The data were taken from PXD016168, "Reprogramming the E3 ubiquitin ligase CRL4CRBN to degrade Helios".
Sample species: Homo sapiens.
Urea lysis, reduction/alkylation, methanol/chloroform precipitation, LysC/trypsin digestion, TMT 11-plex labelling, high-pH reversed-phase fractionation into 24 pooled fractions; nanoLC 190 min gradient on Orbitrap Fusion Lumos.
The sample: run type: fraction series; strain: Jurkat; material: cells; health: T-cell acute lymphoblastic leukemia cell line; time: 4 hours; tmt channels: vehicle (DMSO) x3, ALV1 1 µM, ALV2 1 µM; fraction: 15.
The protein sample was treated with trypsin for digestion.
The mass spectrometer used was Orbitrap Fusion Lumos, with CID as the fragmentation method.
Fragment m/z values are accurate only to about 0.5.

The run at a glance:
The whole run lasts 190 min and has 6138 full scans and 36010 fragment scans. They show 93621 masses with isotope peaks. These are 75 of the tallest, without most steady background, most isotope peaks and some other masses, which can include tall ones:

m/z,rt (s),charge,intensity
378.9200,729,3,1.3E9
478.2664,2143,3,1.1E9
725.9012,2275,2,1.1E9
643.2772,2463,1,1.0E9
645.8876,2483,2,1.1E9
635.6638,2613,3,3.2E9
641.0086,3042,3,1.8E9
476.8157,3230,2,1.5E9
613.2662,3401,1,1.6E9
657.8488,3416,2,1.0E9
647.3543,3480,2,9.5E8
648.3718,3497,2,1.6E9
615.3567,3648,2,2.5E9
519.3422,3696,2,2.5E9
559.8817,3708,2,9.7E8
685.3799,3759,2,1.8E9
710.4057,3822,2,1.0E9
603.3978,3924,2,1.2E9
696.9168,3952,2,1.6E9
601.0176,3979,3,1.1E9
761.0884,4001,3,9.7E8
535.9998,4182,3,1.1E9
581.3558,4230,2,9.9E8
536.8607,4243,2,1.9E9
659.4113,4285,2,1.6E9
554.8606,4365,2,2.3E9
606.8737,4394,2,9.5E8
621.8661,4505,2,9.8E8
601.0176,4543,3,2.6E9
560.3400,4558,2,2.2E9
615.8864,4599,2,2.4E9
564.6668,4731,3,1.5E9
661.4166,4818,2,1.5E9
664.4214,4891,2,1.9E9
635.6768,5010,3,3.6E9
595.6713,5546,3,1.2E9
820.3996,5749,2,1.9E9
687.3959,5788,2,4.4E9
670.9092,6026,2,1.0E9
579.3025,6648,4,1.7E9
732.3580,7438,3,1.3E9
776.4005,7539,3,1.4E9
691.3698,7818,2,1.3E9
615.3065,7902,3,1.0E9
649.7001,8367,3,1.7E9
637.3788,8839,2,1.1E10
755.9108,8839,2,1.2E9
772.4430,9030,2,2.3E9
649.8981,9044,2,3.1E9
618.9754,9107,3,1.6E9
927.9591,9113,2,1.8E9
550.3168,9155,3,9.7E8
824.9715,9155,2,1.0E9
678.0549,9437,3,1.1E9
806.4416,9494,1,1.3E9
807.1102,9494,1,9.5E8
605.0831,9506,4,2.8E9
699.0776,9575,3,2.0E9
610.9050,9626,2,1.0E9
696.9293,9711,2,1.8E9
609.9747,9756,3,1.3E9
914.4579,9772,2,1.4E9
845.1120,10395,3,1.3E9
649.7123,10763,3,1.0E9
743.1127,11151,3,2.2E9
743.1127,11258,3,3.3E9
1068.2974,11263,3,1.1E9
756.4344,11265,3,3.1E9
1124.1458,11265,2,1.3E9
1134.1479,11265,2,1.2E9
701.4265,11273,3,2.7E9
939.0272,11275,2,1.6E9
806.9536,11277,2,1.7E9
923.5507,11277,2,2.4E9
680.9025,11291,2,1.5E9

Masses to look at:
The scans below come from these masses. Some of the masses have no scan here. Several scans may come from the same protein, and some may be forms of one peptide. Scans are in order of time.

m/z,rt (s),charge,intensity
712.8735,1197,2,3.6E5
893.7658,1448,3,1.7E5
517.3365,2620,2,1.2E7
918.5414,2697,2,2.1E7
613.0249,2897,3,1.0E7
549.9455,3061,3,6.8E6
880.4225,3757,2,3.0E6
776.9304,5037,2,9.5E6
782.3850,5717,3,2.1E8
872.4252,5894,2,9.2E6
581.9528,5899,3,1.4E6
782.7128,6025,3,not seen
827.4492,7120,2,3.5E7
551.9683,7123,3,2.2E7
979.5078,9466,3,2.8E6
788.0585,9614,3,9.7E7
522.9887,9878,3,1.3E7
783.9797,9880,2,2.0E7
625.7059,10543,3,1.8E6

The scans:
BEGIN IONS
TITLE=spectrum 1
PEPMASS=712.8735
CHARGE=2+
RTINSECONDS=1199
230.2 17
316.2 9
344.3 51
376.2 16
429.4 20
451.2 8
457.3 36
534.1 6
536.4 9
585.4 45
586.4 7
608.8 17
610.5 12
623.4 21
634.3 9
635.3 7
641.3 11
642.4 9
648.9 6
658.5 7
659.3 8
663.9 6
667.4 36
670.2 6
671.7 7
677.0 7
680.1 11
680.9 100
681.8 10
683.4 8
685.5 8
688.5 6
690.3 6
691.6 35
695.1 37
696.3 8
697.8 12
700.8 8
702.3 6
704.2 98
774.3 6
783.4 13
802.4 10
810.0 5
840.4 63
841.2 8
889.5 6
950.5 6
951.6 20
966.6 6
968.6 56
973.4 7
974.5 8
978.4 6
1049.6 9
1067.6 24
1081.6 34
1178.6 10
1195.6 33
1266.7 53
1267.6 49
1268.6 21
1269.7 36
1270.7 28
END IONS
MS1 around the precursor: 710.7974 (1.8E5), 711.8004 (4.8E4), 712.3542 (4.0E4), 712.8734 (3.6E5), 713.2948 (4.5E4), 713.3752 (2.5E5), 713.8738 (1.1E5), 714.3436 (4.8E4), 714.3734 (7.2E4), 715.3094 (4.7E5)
Peaks accounted for: y1 +K[+229.1629] (376.2); y2 +C[+57.0215] (536.4); y3 +S (623.4); y4 +C[+57.0215] (783.4); y5 +G (840.4); y6 +Q (968.6); y7 +I (1081.6); b1 +[+229.1629]-N (344.3); b2 +I (457.3); b3 +Q (585.4); b5 +GC[+57.0215] (802.4); b6 +S (889.5); b7 +C[+57.0215] (1049.6); y6-H2O (950.5); y6-NH3 (951.6); a1 (316.2); a2 (429.4); p-H2O 2+ (704.2); b3 isotope (586.4)
Best candidate: [+229.1629]-NIQGC[+57.0215]SC[+57.0215]K[+229.1629]
Conf.: secure
Protein: Chromosome-associated kinesin KIF4A (KIF4A, O95239) (or a close relative)

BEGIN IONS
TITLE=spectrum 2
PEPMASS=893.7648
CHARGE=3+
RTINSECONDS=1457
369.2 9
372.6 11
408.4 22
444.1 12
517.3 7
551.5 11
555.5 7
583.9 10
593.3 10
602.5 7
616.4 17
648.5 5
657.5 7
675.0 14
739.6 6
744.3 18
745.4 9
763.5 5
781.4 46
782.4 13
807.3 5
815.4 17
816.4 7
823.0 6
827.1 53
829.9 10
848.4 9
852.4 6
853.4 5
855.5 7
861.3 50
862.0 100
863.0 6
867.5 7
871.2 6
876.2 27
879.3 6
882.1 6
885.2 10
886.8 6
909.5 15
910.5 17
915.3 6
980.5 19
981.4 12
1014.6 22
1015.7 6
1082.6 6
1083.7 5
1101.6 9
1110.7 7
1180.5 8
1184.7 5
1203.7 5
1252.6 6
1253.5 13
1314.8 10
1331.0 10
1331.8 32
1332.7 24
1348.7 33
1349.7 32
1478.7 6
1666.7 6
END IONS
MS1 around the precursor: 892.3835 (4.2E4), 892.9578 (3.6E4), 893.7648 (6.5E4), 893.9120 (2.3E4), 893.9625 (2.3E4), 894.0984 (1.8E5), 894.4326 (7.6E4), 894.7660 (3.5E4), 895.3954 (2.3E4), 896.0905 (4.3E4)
Peaks accounted for: y3 +GHR (369.2); y7 (781.4); y8 +A (852.4); y9 +G (909.5); y10 +A (980.5); y12 +AE (1180.5); y14 +PA (1348.7); y14 2+ (675.0); y15 2+ +E (739.6); b3 +[+229.1629]-SAE (517.3); b4 +V (616.4); b5 +Q (744.3); b6 +A (815.4); b6 2+ (408.4); b8 +AQ (1014.6); b9 +S (1101.6); b9 2+ (551.5); b11 +TE (1331.8); b24 2+ (1253.5); y7-H2O (763.5); b11-NH3 (1314.8); b5 isotope (745.4); y7 isotope (782.4); b6 isotope (816.4); y10 isotope (981.4); b8 isotope (1015.7); b11 isotope (1332.7); y14 isotope (1349.7)
Best candidate: [+229.1629]-SAEVQAAQSTEPAAEAGAPEGEGHR
Conf.: secure
Protein: Zinc finger protein 696 (ZNF696, Q9H7X3)

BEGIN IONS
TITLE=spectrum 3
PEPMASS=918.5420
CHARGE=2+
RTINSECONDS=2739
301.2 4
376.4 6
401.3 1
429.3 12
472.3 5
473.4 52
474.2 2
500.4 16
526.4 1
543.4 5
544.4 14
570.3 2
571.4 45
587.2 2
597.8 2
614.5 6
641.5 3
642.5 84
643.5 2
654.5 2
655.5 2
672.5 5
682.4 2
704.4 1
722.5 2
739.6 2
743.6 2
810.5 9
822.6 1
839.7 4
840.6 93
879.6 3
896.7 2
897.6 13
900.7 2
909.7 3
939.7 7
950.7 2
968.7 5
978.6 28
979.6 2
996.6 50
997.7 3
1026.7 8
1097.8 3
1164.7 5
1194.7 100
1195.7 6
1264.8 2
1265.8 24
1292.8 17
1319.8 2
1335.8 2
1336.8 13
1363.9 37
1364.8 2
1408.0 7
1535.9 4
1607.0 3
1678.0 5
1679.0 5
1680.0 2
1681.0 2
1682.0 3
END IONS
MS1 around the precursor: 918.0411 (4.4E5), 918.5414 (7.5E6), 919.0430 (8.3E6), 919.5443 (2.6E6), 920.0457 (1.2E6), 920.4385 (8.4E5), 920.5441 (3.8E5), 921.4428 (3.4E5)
Peaks accounted for: y1 +K[+229.1629] (376.4); y2 +P (473.4); y3 +A (544.4); y4 +Q (672.5); y5 +A (743.6); y6 +P (840.6); y7 +V (939.7); y8 +S (1026.7); y9 +A (1097.8); y10 +P (1194.7); y11 +A (1265.8); y12 +A (1336.8); y13 +A (1408.0); y14 +Q (1535.9); b1 +[+229.1629]-A (301.2); b2 +Q (429.3); b3 +A (500.4); b4 +A (571.4); b5 +A (642.5); b7 +PA (810.5); b8 +S (897.6); b9 +V (996.6); b11 +PA (1164.7); b12 +Q (1292.8); b13 +A (1363.9); y4-H2O (654.5); y4-NH3 (655.5); y6-H2O (822.6); b6-NH3 (722.5); b8-H2O (879.6); b9-H2O (978.6); a3 (472.3); a4 (543.4); a5 (614.5); a9 (968.7); p-H2O 2+ (909.7); y2 isotope (474.2); b5 isotope (643.5); b9 isotope (997.7); y10 isotope (1195.7); b13 isotope (1364.8)
Best candidate: [+229.1629]-AQAAAPASVPAQAPK[+229.1629]
Conf.: secure
Protein: Large ribosomal subunit protein eL29 (RPL29, P47914)

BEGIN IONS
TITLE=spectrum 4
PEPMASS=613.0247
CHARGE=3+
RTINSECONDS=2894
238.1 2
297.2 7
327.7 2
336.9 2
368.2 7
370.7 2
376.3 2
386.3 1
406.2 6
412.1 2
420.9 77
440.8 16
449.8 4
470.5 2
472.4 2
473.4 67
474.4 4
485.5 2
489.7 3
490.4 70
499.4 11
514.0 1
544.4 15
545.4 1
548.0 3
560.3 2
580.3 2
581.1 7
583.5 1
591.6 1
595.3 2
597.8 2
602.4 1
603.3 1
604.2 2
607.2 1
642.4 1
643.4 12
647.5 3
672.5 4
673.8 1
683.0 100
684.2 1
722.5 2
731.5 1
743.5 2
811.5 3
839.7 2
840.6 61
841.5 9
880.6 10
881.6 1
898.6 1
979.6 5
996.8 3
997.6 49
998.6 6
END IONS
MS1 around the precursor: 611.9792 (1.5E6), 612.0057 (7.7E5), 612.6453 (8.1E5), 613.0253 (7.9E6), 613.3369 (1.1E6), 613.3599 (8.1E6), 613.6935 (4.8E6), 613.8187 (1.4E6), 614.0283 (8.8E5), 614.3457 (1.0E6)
Compared with scan 3, the neutral mass is about 0.98 Da heavier. The peaks in common include that scan's y2, y3, y4 and y6.
Peaks accounted for: y2 +PK[+229.1629] (473.4); y3 +A (544.4); y4 +Q (672.5); y4 2+ (336.9); y6 +PA (840.6); y6 2+ (420.9); y10 2+ (597.8); b5 (643.4); b7 +PA (811.5); b7 2+ (406.2); b8 +S (898.6); b8 2+ (449.8); b9 +V (997.6); b9 2+ (499.4); b10 2+ +P (548.0); b12 2+ +AQ (647.5); b13 2+ +A (683.0); b8-H2O (880.6); b8-H2O 2+ (440.8); b9-H2O (979.6); b9-H2O 2+ (490.4); y2 isotope (474.4); y3 isotope (545.4); y6 isotope (841.5); b8-H2O isotope (881.6); b9 isotope (998.6)
Best candidate: [+229.1629]-AQ[+0.9840]AAAPASVPAQAPK[+229.1629]
Conf.: probable
Protein: Large ribosomal subunit protein eL29 (RPL29, P47914)

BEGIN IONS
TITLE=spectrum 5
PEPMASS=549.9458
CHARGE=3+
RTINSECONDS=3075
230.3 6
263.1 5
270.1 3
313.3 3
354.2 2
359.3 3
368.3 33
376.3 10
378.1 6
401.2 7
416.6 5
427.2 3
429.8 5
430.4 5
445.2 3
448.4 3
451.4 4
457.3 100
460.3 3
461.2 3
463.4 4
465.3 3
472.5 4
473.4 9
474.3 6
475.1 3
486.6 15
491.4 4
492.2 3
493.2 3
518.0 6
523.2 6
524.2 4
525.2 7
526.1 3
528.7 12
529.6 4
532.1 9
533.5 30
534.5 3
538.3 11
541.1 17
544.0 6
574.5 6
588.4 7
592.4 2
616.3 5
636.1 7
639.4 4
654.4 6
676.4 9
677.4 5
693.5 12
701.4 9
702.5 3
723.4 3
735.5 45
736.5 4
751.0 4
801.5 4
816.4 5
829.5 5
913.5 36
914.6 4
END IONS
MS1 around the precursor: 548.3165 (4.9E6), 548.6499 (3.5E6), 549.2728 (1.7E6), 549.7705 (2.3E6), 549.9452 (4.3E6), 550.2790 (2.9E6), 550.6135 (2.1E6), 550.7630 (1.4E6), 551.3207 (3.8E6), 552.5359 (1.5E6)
Peaks accounted for: y3 +YLR (451.4); y4 +S (538.3); y5 +Y (701.4); y6 +D (816.4); y7 +P (913.5); y7 2+ (457.3); y9 2+ +DK[+229.1629] (693.5); y10 2+ +D (751.0); b2 +FD (263.1); b3 +D (378.1); b4 +K[+229.1629] (735.5); b4 2+ (368.3); y5 isotope (702.5); b4 isotope (736.5); y7 isotope (914.6)
Best candidate: FDDK[+229.1629]PDYSYLR
Conf.: secure
Protein: Casein kinase I isoform epsilon (CSNK1E, P49674) (or a close relative)

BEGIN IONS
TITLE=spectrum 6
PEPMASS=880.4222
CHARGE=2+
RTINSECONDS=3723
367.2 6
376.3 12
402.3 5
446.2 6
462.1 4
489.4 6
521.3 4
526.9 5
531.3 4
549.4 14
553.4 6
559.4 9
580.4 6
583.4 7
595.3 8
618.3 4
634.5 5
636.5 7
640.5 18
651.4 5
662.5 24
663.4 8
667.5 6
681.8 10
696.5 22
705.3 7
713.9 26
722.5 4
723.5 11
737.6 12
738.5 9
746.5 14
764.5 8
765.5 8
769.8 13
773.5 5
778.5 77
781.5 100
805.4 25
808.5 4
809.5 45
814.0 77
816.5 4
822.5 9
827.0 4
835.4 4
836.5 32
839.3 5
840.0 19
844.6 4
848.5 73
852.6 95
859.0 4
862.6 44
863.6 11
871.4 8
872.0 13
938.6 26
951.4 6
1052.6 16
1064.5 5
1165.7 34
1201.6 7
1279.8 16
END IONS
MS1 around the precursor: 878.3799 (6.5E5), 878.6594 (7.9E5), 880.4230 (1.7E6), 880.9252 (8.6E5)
Peaks accounted for: y5 (595.3); y7 +NL (822.5); y8 +E (951.4); y9 +I (1064.5); y10 +H (1201.6); y12 2+ +EL (722.5); b2 +[+229.1629]-SE (446.2); b3 +L (559.4); b4 +H (696.5); b5 +I (809.5); b6 +E (938.6); b7 +N (1052.6); b8 +L (1165.7); b9 +N (1279.8); b9 2+ (640.5); b11 2+ +M[+15.9949]E (778.5); b12 2+ +A (814.0); y7-NH3 (805.4); a3 (531.3); a5 (781.5); p-H2O 2+ (871.4)
Best candidate: [+229.1629]-SELHIENLNM[+15.9949]EAD
Conf.: secure
Protein: Basigin (BSG, P35613)

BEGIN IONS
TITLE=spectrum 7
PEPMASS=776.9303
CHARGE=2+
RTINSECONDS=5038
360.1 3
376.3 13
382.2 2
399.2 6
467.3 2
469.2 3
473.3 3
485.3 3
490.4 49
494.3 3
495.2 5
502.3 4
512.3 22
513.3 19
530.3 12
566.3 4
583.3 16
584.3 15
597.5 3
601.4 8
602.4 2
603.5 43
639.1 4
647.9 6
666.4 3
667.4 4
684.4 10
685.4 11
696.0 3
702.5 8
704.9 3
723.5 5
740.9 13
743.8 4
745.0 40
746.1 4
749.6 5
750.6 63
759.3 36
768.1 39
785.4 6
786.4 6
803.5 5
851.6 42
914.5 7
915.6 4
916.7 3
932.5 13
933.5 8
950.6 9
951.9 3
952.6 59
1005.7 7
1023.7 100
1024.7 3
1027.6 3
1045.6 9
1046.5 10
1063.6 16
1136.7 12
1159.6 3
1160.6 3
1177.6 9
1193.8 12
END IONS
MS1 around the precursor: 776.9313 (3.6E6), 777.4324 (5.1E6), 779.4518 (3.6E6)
Peaks accounted for: y1 +K[+229.1629] (376.3); y2 +N (490.4); y3 +I (603.5); y4 +F (750.6); y5 +T (851.6); y6 +T (952.6); y7 +A (1023.7); y8 +I (1136.7); y9 +G (1193.8); y9 2+ (597.5); y10 2+ +T (647.9); b4 (360.1); b6 +GI (530.3); b7 +A (601.4); b8 +T (702.5); b9 +T (803.5); b10 +F (950.6); b11 +I (1063.6); b12 +N (1177.6); y2-NH3 (473.3); y7-H2O (1005.7); b5-H2O (399.2); b6-H2O (512.3); b7-H2O (583.3); b8-H2O (684.4); b8-NH3 (685.4); b9-H2O (785.4); b10-H2O (932.5); b11-H2O (1045.6); b11-NH3 (1046.5); b12-H2O (1159.6); a6 (502.3); p-H2O 2+ (768.1); b7 isotope (602.4); y7 isotope (1024.7)
Best candidate: SGNTGIATTFINK[+229.1629]
Conf.: secure
Protein: Probable ATP-dependent RNA helicase DDX41 (DDX41, Q9UJV9)

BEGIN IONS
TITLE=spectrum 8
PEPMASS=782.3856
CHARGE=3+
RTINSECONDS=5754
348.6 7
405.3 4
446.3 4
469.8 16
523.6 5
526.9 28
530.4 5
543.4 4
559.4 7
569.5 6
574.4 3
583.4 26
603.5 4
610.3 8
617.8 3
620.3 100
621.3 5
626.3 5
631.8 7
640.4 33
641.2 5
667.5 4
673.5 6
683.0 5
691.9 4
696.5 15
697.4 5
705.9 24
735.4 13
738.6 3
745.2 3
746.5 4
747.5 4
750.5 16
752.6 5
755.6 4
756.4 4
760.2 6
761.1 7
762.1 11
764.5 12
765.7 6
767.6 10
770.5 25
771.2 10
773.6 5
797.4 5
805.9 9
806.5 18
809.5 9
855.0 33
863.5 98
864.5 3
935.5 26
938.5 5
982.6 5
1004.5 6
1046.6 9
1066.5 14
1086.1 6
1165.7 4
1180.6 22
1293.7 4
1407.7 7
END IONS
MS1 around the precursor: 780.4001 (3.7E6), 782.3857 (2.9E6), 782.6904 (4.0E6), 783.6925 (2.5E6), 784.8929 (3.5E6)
Against scan 6, the neutral mass is about 585.31 Da heavier. The peaks in common include scan 6's b2, b3, b4, b5, b6, b8 and b9 2+. Shifted by that mass: scan 6's y5 to 1180.6 (y10 here), y7 to 1407.7 (y12 here).
Peaks accounted for: y5 (620.3); y6 +D (735.4); y7 +A (806.5); y8 +E (935.5); y9 +M (1066.5); y10 +N (1180.6); y11 +L (1293.7); y12 +N (1407.7); b2 +[+229.1629]-SE (446.3); b3 +L (559.4); b4 +H (696.5); b5 +I (809.5); b5 2+ (405.3); b6 +E (938.5); b6 2+ (469.8); b7 2+ +N (526.9); b8 +L (1165.7); b8 2+ (583.4); b9 2+ +N (640.4); b10 2+ +M (705.9); b11 2+ +E (770.5); b12 2+ +A (805.9); b13 2+ +D (863.5); b16 2+ +PGQ (1004.5); b17 2+ +Y (1086.1); y5 isotope (621.3); b4 isotope (697.4)
Best candidate: [+229.1629]-SELHIENLNMEADPGQYR
Conf.: secure
Protein: Basigin (BSG, P35613)

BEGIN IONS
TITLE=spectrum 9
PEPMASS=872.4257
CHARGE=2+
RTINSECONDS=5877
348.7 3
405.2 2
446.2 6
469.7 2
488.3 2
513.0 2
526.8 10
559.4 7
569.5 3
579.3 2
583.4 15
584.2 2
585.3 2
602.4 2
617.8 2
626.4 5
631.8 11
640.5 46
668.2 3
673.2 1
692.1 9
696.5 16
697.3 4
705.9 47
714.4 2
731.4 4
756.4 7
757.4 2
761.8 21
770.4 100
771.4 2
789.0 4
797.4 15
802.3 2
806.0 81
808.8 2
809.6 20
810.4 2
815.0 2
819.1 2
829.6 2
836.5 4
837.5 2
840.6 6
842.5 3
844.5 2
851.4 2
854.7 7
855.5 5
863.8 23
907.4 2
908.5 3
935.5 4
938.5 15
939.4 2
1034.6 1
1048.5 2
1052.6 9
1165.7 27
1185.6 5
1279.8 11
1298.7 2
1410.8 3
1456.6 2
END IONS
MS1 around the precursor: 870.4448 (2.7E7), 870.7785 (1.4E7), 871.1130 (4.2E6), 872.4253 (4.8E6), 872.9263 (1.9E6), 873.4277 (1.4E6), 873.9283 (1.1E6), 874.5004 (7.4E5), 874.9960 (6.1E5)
Against scan 6, this peptide measures about 15.99 Da lighter. The peaks in common include scan 6's b3, b4, b5, b6, b7, b8, b9 and b9 2+. Moved by the same mass, divided by the ion's charge: scan 6's b11 2+ to 770.4, b12 2+ to 806.0, y5 to 579.3, y8 to 935.5, y9 to 1048.5.
Peaks accounted for: y5 (579.3); y8 +ENL (935.5); y9 +I (1048.5); y10 +H (1185.6); b2 +[+229.1629]-SE (446.2); b3 +L (559.4); b4 +H (696.5); b5 +I (809.6); b6 +E (938.5); b7 +N (1052.6); b7 2+ (526.8); b8 +L (1165.7); b8 2+ (583.4); b9 +N (1279.8); b9 2+ (640.5); b10 +M (1410.8); b10 2+ (705.9); b11 2+ +E (770.4); b12 2+ +A (806.0); b12-NH3 2+ or b12-H2O 2+ (797.4); p-H2O 2+ (863.8); b4 isotope (697.3); b6 isotope (939.4)
Best candidate: [+229.1629]-SELHIENLNMEAD
Conf.: secure
Protein: Basigin (BSG, P35613)

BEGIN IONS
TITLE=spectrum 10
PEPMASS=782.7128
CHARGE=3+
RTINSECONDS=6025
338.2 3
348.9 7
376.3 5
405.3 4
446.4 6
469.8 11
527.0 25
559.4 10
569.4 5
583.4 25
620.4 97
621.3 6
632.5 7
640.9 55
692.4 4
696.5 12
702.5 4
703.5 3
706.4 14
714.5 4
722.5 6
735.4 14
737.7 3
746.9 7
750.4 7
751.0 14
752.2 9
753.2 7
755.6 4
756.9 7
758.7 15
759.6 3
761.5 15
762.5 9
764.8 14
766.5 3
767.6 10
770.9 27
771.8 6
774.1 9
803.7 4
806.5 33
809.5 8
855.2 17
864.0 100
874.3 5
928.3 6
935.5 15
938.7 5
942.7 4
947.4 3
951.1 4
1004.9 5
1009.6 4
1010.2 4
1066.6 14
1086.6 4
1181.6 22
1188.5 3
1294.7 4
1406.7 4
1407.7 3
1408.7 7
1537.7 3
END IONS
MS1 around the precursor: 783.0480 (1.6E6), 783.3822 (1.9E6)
Against scan 8, the neutral mass is about 0.98 Da heavier. Shared peaks include that scan's b7 2+, b8 2+, b11 2+, b13 2+, y5, y6, y8 and y9.
Peaks accounted for: y2 +YR (338.2); y5 +PGQ (620.4); y6 +D (735.4); y8 +EA (935.5); y9 +M (1066.6); y10 +N[+0.9840] (1181.6); y11 +L (1294.7); y12 +N (1408.7); y13 +E (1537.7); y16 2+ +LHI (951.1); b2 +[+229.1629]-SE (446.4); b3 +L (559.4); b4 +H (696.5); b4 2+ (348.9); b5 +I (809.5); b5 2+ (405.3); b6 +E (938.7); b6 2+ (469.8); b7 2+ +N (527.0); b8 2+ +L (583.4); b9 2+ +N[+0.9840] (640.9); b10 2+ +M (706.4); b11 2+ +E (770.9); b13 2+ +AD (864.0); b17 2+ (1086.6); b13-H2O 2+ (855.2); y7 or b12 2+ (806.5); y5 isotope (621.3)
Best candidate: [+229.1629]-SELHIENLN[+0.9840]MEADPGQYR
Conf.: secure
Protein: Basigin (BSG, P35613)

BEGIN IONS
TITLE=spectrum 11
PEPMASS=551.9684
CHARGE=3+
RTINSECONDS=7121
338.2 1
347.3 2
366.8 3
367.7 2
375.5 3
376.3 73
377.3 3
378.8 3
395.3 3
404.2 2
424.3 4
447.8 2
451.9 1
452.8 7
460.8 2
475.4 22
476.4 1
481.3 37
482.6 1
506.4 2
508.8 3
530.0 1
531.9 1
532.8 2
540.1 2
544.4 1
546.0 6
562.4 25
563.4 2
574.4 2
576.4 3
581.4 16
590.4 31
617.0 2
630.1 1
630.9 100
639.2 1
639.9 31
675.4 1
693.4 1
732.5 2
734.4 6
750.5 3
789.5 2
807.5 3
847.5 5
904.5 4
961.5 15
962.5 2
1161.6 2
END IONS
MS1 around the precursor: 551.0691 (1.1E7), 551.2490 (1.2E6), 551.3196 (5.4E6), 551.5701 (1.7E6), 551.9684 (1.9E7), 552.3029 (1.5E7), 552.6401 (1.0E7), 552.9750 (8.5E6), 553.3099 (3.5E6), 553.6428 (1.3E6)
Peaks accounted for: y1 +K[+229.1629] (376.3); y2 +V (475.4); y3 +S (562.4); y5 +GM (750.5); y6 +G (807.5); y6 2+ (404.2); y7 2+ +I (460.8); b3 +[+229.1629]-C[+57.0215]AL (574.4); b4 +C[+57.0215] (734.4); b5 +I (847.5); b5 2+ (424.3); b6 +G (904.5); b6 2+ (452.8); b7 +G (961.5); b7 2+ (481.3); b9 2+ +MS (590.4); b10 2+ +V (639.9); y5-H2O 2+ (366.8); y6-H2O (789.5); y6-H2O 2+ (395.3); b9-H2O (1161.6); b9-H2O 2+ (581.4); b10-H2O 2+ (630.9); p-H2O 3+ (546.0); y1 isotope (377.3); y2 isotope (476.4); y3 isotope (563.4); b7 isotope (962.5)
Best candidate: [+229.1629]-C[+57.0215]ALC[+57.0215]IGGMSVK[+229.1629]
Conf.: secure
Protein: Probable ATP-dependent RNA helicase DDX41 (DDX41, Q9UJV9)

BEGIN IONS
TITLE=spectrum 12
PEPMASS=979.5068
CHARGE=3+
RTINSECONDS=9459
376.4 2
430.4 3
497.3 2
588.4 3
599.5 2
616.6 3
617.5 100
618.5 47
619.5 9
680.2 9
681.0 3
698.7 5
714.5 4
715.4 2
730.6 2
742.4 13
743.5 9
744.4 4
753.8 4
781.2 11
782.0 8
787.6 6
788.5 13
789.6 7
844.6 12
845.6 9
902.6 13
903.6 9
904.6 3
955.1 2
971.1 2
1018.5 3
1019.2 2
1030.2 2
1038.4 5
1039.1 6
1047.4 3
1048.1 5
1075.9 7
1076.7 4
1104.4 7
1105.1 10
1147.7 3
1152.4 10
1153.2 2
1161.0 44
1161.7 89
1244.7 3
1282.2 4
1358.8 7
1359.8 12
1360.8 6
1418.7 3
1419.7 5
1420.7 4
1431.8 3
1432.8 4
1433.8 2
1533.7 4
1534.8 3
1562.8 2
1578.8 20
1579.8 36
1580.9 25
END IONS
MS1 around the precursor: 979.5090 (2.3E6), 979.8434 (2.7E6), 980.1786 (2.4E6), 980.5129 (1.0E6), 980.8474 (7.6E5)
Peaks accounted for: y1 +K[+229.1629] (376.4); y4 +PGS (617.5); y5 +I (730.6); y6 +G (787.6); y7 +G (844.6); y12 (1358.8); y12 2+ (680.2); b2 +[+229.1629]-SI (430.4); b4 +SA (588.4); b6 +SI (788.5); b7 +N (902.6); b12 (1431.8); b13 +F (1578.8); b21 2+ (1161.0); y4-H2O (599.5); y11-NH3 (1244.7); b13-H2O 2+ (781.2); y4 isotope (618.5); b6 isotope (789.6); b7 isotope (903.6)
Best candidate: [+229.1629]-SISASINPEDSTFPAC[+57.0215]SVGGIPGSK[+229.1629]
Conf.: secure
Protein: Mdm2-binding protein (MTBP, Q96DY7)

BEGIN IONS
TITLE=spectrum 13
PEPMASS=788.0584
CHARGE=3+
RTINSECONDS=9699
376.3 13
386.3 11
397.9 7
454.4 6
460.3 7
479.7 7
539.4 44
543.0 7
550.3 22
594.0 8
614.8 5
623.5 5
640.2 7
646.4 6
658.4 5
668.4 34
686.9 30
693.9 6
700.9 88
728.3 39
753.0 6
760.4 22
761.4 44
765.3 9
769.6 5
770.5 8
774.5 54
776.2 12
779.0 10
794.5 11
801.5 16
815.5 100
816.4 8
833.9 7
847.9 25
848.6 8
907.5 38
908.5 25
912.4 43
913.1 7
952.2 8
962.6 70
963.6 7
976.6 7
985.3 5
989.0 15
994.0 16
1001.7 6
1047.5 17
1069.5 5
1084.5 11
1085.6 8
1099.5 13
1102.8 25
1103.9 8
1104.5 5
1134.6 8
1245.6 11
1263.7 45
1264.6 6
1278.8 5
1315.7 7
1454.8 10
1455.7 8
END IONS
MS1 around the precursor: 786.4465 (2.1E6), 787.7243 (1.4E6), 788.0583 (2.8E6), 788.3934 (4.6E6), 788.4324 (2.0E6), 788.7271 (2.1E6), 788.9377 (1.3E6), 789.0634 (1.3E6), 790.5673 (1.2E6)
Peaks accounted for: y1 +K[+229.1629] (376.3); y2 +Y (539.4); y3 +E (668.4); y4 +F (815.5); y5 +F (962.6); y6 +H (1099.5); y6 2+ (550.3); y7 2+ +E (614.8); y8 +S (1315.7); y8 2+ (658.4); y9 2+ +A (693.9); y11 2+ +SQ (801.5); y13 2+ +WD (952.2); y14 2+ +V (1001.7); b2 +[+229.1629]-MV (460.3); b3 +W (646.4); b4 +D (761.4); b6 +SQ (976.6); b7 +A (1047.5); b8 +S (1134.6); b9 +E (1263.7); b10 2+ +H (700.9); b11 2+ +F (774.5); b12 2+ +F (847.9); b13 2+ +E (912.4); b14 2+ +Y (994.0); b9-H2O (1245.6); b9-H2O 2+ (623.5); b11-H2O 2+ (765.3); y4 isotope (816.4); y5 isotope (963.6); b9 isotope (1264.6)
Best candidate: [+229.1629]-MVWDSQASEHFFEYK[+229.1629]
Conf.: secure
Protein: Chitinase domain-containing protein 1 (CHID1, Q9BWS9)

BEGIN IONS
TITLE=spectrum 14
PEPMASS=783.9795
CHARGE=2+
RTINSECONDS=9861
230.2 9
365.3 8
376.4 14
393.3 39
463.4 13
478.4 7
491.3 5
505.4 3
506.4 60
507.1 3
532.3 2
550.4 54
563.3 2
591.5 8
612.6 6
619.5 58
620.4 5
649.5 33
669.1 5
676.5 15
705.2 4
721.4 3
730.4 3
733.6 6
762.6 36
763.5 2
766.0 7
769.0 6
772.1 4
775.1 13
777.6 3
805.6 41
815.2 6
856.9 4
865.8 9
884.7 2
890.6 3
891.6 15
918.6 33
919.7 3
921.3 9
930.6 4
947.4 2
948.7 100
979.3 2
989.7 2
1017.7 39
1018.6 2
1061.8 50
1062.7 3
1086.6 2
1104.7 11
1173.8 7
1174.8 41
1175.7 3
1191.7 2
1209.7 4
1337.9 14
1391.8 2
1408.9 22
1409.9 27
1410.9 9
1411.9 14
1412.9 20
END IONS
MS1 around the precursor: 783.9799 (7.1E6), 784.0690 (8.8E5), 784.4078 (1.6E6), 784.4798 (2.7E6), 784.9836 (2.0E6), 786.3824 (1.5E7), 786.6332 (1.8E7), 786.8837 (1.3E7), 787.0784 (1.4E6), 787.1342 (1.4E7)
Peaks accounted for: y1 +K[+229.1629] (376.4); y2 +S (463.4); y3 +S (550.4); y4 +V (649.5); y5 +L (762.6); y6 +E (891.6); y7 +G (948.7); y8 +I (1061.8); y9 +L (1174.8); b1 +[+229.1629]-Y (393.3); b2 +L (506.4); b3 +I (619.5); b4 +G (676.5); b5 +E (805.6); b6 +L (918.6); b7 +V (1017.7); b8 +S (1104.7); b9 +S (1191.7); y3-H2O (532.3); y7-H2O (930.6); b8-H2O (1086.6); b9-H2O (1173.8); a1 (365.3); a2 (478.4); a3 (591.5); a5 (777.6); a6 (890.6); a7 (989.7); p-H2O 2+ (775.1); b3 isotope (620.4); y5 isotope (763.5); b6 isotope (919.7); b7 isotope (1018.6); y8 isotope (1062.7); y9 isotope (1175.7)
Best candidate: [+229.1629]-YLIGELVSSK[+229.1629]
Conf.: secure
Protein: Chromosome-associated kinesin KIF4A (KIF4A, O95239) (or a close relative)

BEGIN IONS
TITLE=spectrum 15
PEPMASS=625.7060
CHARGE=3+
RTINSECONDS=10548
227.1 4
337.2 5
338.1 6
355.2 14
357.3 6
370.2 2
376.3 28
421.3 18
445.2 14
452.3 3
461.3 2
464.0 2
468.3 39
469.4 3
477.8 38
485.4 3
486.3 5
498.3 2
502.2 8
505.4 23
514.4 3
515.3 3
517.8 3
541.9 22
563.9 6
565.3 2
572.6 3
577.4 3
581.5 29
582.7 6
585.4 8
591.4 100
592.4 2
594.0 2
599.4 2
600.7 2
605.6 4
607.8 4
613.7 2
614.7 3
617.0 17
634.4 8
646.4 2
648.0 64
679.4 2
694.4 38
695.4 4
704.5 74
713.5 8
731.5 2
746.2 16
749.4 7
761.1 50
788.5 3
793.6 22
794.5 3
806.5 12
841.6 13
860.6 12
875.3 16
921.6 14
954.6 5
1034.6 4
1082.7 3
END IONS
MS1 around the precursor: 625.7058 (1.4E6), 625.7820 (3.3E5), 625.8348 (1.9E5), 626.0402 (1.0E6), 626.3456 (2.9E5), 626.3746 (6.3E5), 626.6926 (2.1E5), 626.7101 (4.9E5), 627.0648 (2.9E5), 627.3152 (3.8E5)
Peaks accounted for: y2 +AH (227.1); y3 +Q (355.2); y4 +L (468.3); y5 +L (581.5); y6 +L (694.4); y7 +V (793.6); y8 +Q (921.6); y8 2+ (461.3); y9 +L (1034.6); y9 2+ (517.8); b2 +[+229.1629]-QQ (486.3); b3 +V (585.4); b4 +Q (713.5); b5 +Q (841.6); b5 2+ (421.3); b6 +L (954.6); b6 2+ (477.8); b7 +Q (1082.7); b7 2+ (541.9); b8 2+ +V (591.4); b9 2+ +L (648.0); b10 2+ +L (704.5); b11 2+ +L (761.1); b13 2+ +QA (860.6); y3-H2O (337.2); y3-NH3 (338.1); y7 isotope (794.5)
Best candidate: [+229.1629]-QQVQQLQVLLLQAH
Conf.: secure
Protein: Chromosome-associated kinesin KIF4A (KIF4A, O95239) (or a close relative)

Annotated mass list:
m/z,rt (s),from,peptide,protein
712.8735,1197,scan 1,[+229.1629]-NIQGC[+57.0215]SC[+57.0215]K[+229.1629],KIF4A (or a close relative)
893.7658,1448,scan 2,[+229.1629]-SAEVQAAQSTEPAAEAGAPEGEGHR,ZNF696
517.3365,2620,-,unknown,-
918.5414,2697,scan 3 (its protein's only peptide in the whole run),[+229.1629]-AQAAAPASVPAQAPK[+229.1629],RPL29 (rests on one peptide)
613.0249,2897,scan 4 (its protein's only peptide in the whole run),[+229.1629]-AQ[+0.9840]AAAPASVPAQAPK[+229.1629],RPL29 (rests on one peptide)
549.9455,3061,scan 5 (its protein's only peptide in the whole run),FDDK[+229.1629]PDYSYLR,CSNK1E (or a close relative) (rests on one peptide)
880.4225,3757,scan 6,[+229.1629]-SELHIENLNM[+15.9949]EAD,BSG
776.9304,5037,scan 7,SGNTGIATTFINK[+229.1629],DDX41
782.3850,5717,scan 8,[+229.1629]-SELHIENLNMEADPGQYR,BSG
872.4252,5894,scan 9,[+229.1629]-SELHIENLNMEAD,BSG
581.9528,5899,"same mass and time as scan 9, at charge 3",[+229.1629]-SELHIENLNMEAD,BSG
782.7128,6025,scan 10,[+229.1629]-SELHIENLN[+0.9840]MEADPGQYR,BSG
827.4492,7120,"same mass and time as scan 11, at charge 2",[+229.1629]-C[+57.0215]ALC[+57.0215]IGGMSVK[+229.1629],DDX41
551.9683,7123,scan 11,[+229.1629]-C[+57.0215]ALC[+57.0215]IGGMSVK[+229.1629],DDX41
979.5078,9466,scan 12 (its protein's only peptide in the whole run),[+229.1629]-SISASINPEDSTFPAC[+57.0215]SVGGIPGSK[+229.1629],MTBP (rests on one peptide)
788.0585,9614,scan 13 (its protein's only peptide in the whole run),[+229.1629]-MVWDSQASEHFFEYK[+229.1629],CHID1 (rests on one peptide)
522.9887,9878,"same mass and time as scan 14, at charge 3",[+229.1629]-YLIGELVSSK[+229.1629],KIF4A (or a close relative)
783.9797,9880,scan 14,[+229.1629]-YLIGELVSSK[+229.1629],KIF4A (or a close relative)
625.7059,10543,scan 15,[+229.1629]-QQVQQLQVLLLQAH,KIF4A (or a close relative)

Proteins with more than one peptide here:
- Scans 1, 14 and 15: 3 peptides of Chromosome-associated kinesin KIF4A (KIF4A, O95239). These scans cover residues 356-369, 869-878 and 1082-1089 of its 1232 residues. Each could also come from a close relative.
- Scans 6, 8, 9 and 10: 2 peptides of Basigin (BSG, P35613). These scans cover residues 283-300 of its 385 residues.
- Scans 7 and 11: 2 peptides of Probable ATP-dependent RNA helicase DDX41 (DDX41, Q9UJV9). These scans cover residues 294-304 and 526-538 of its 622 residues.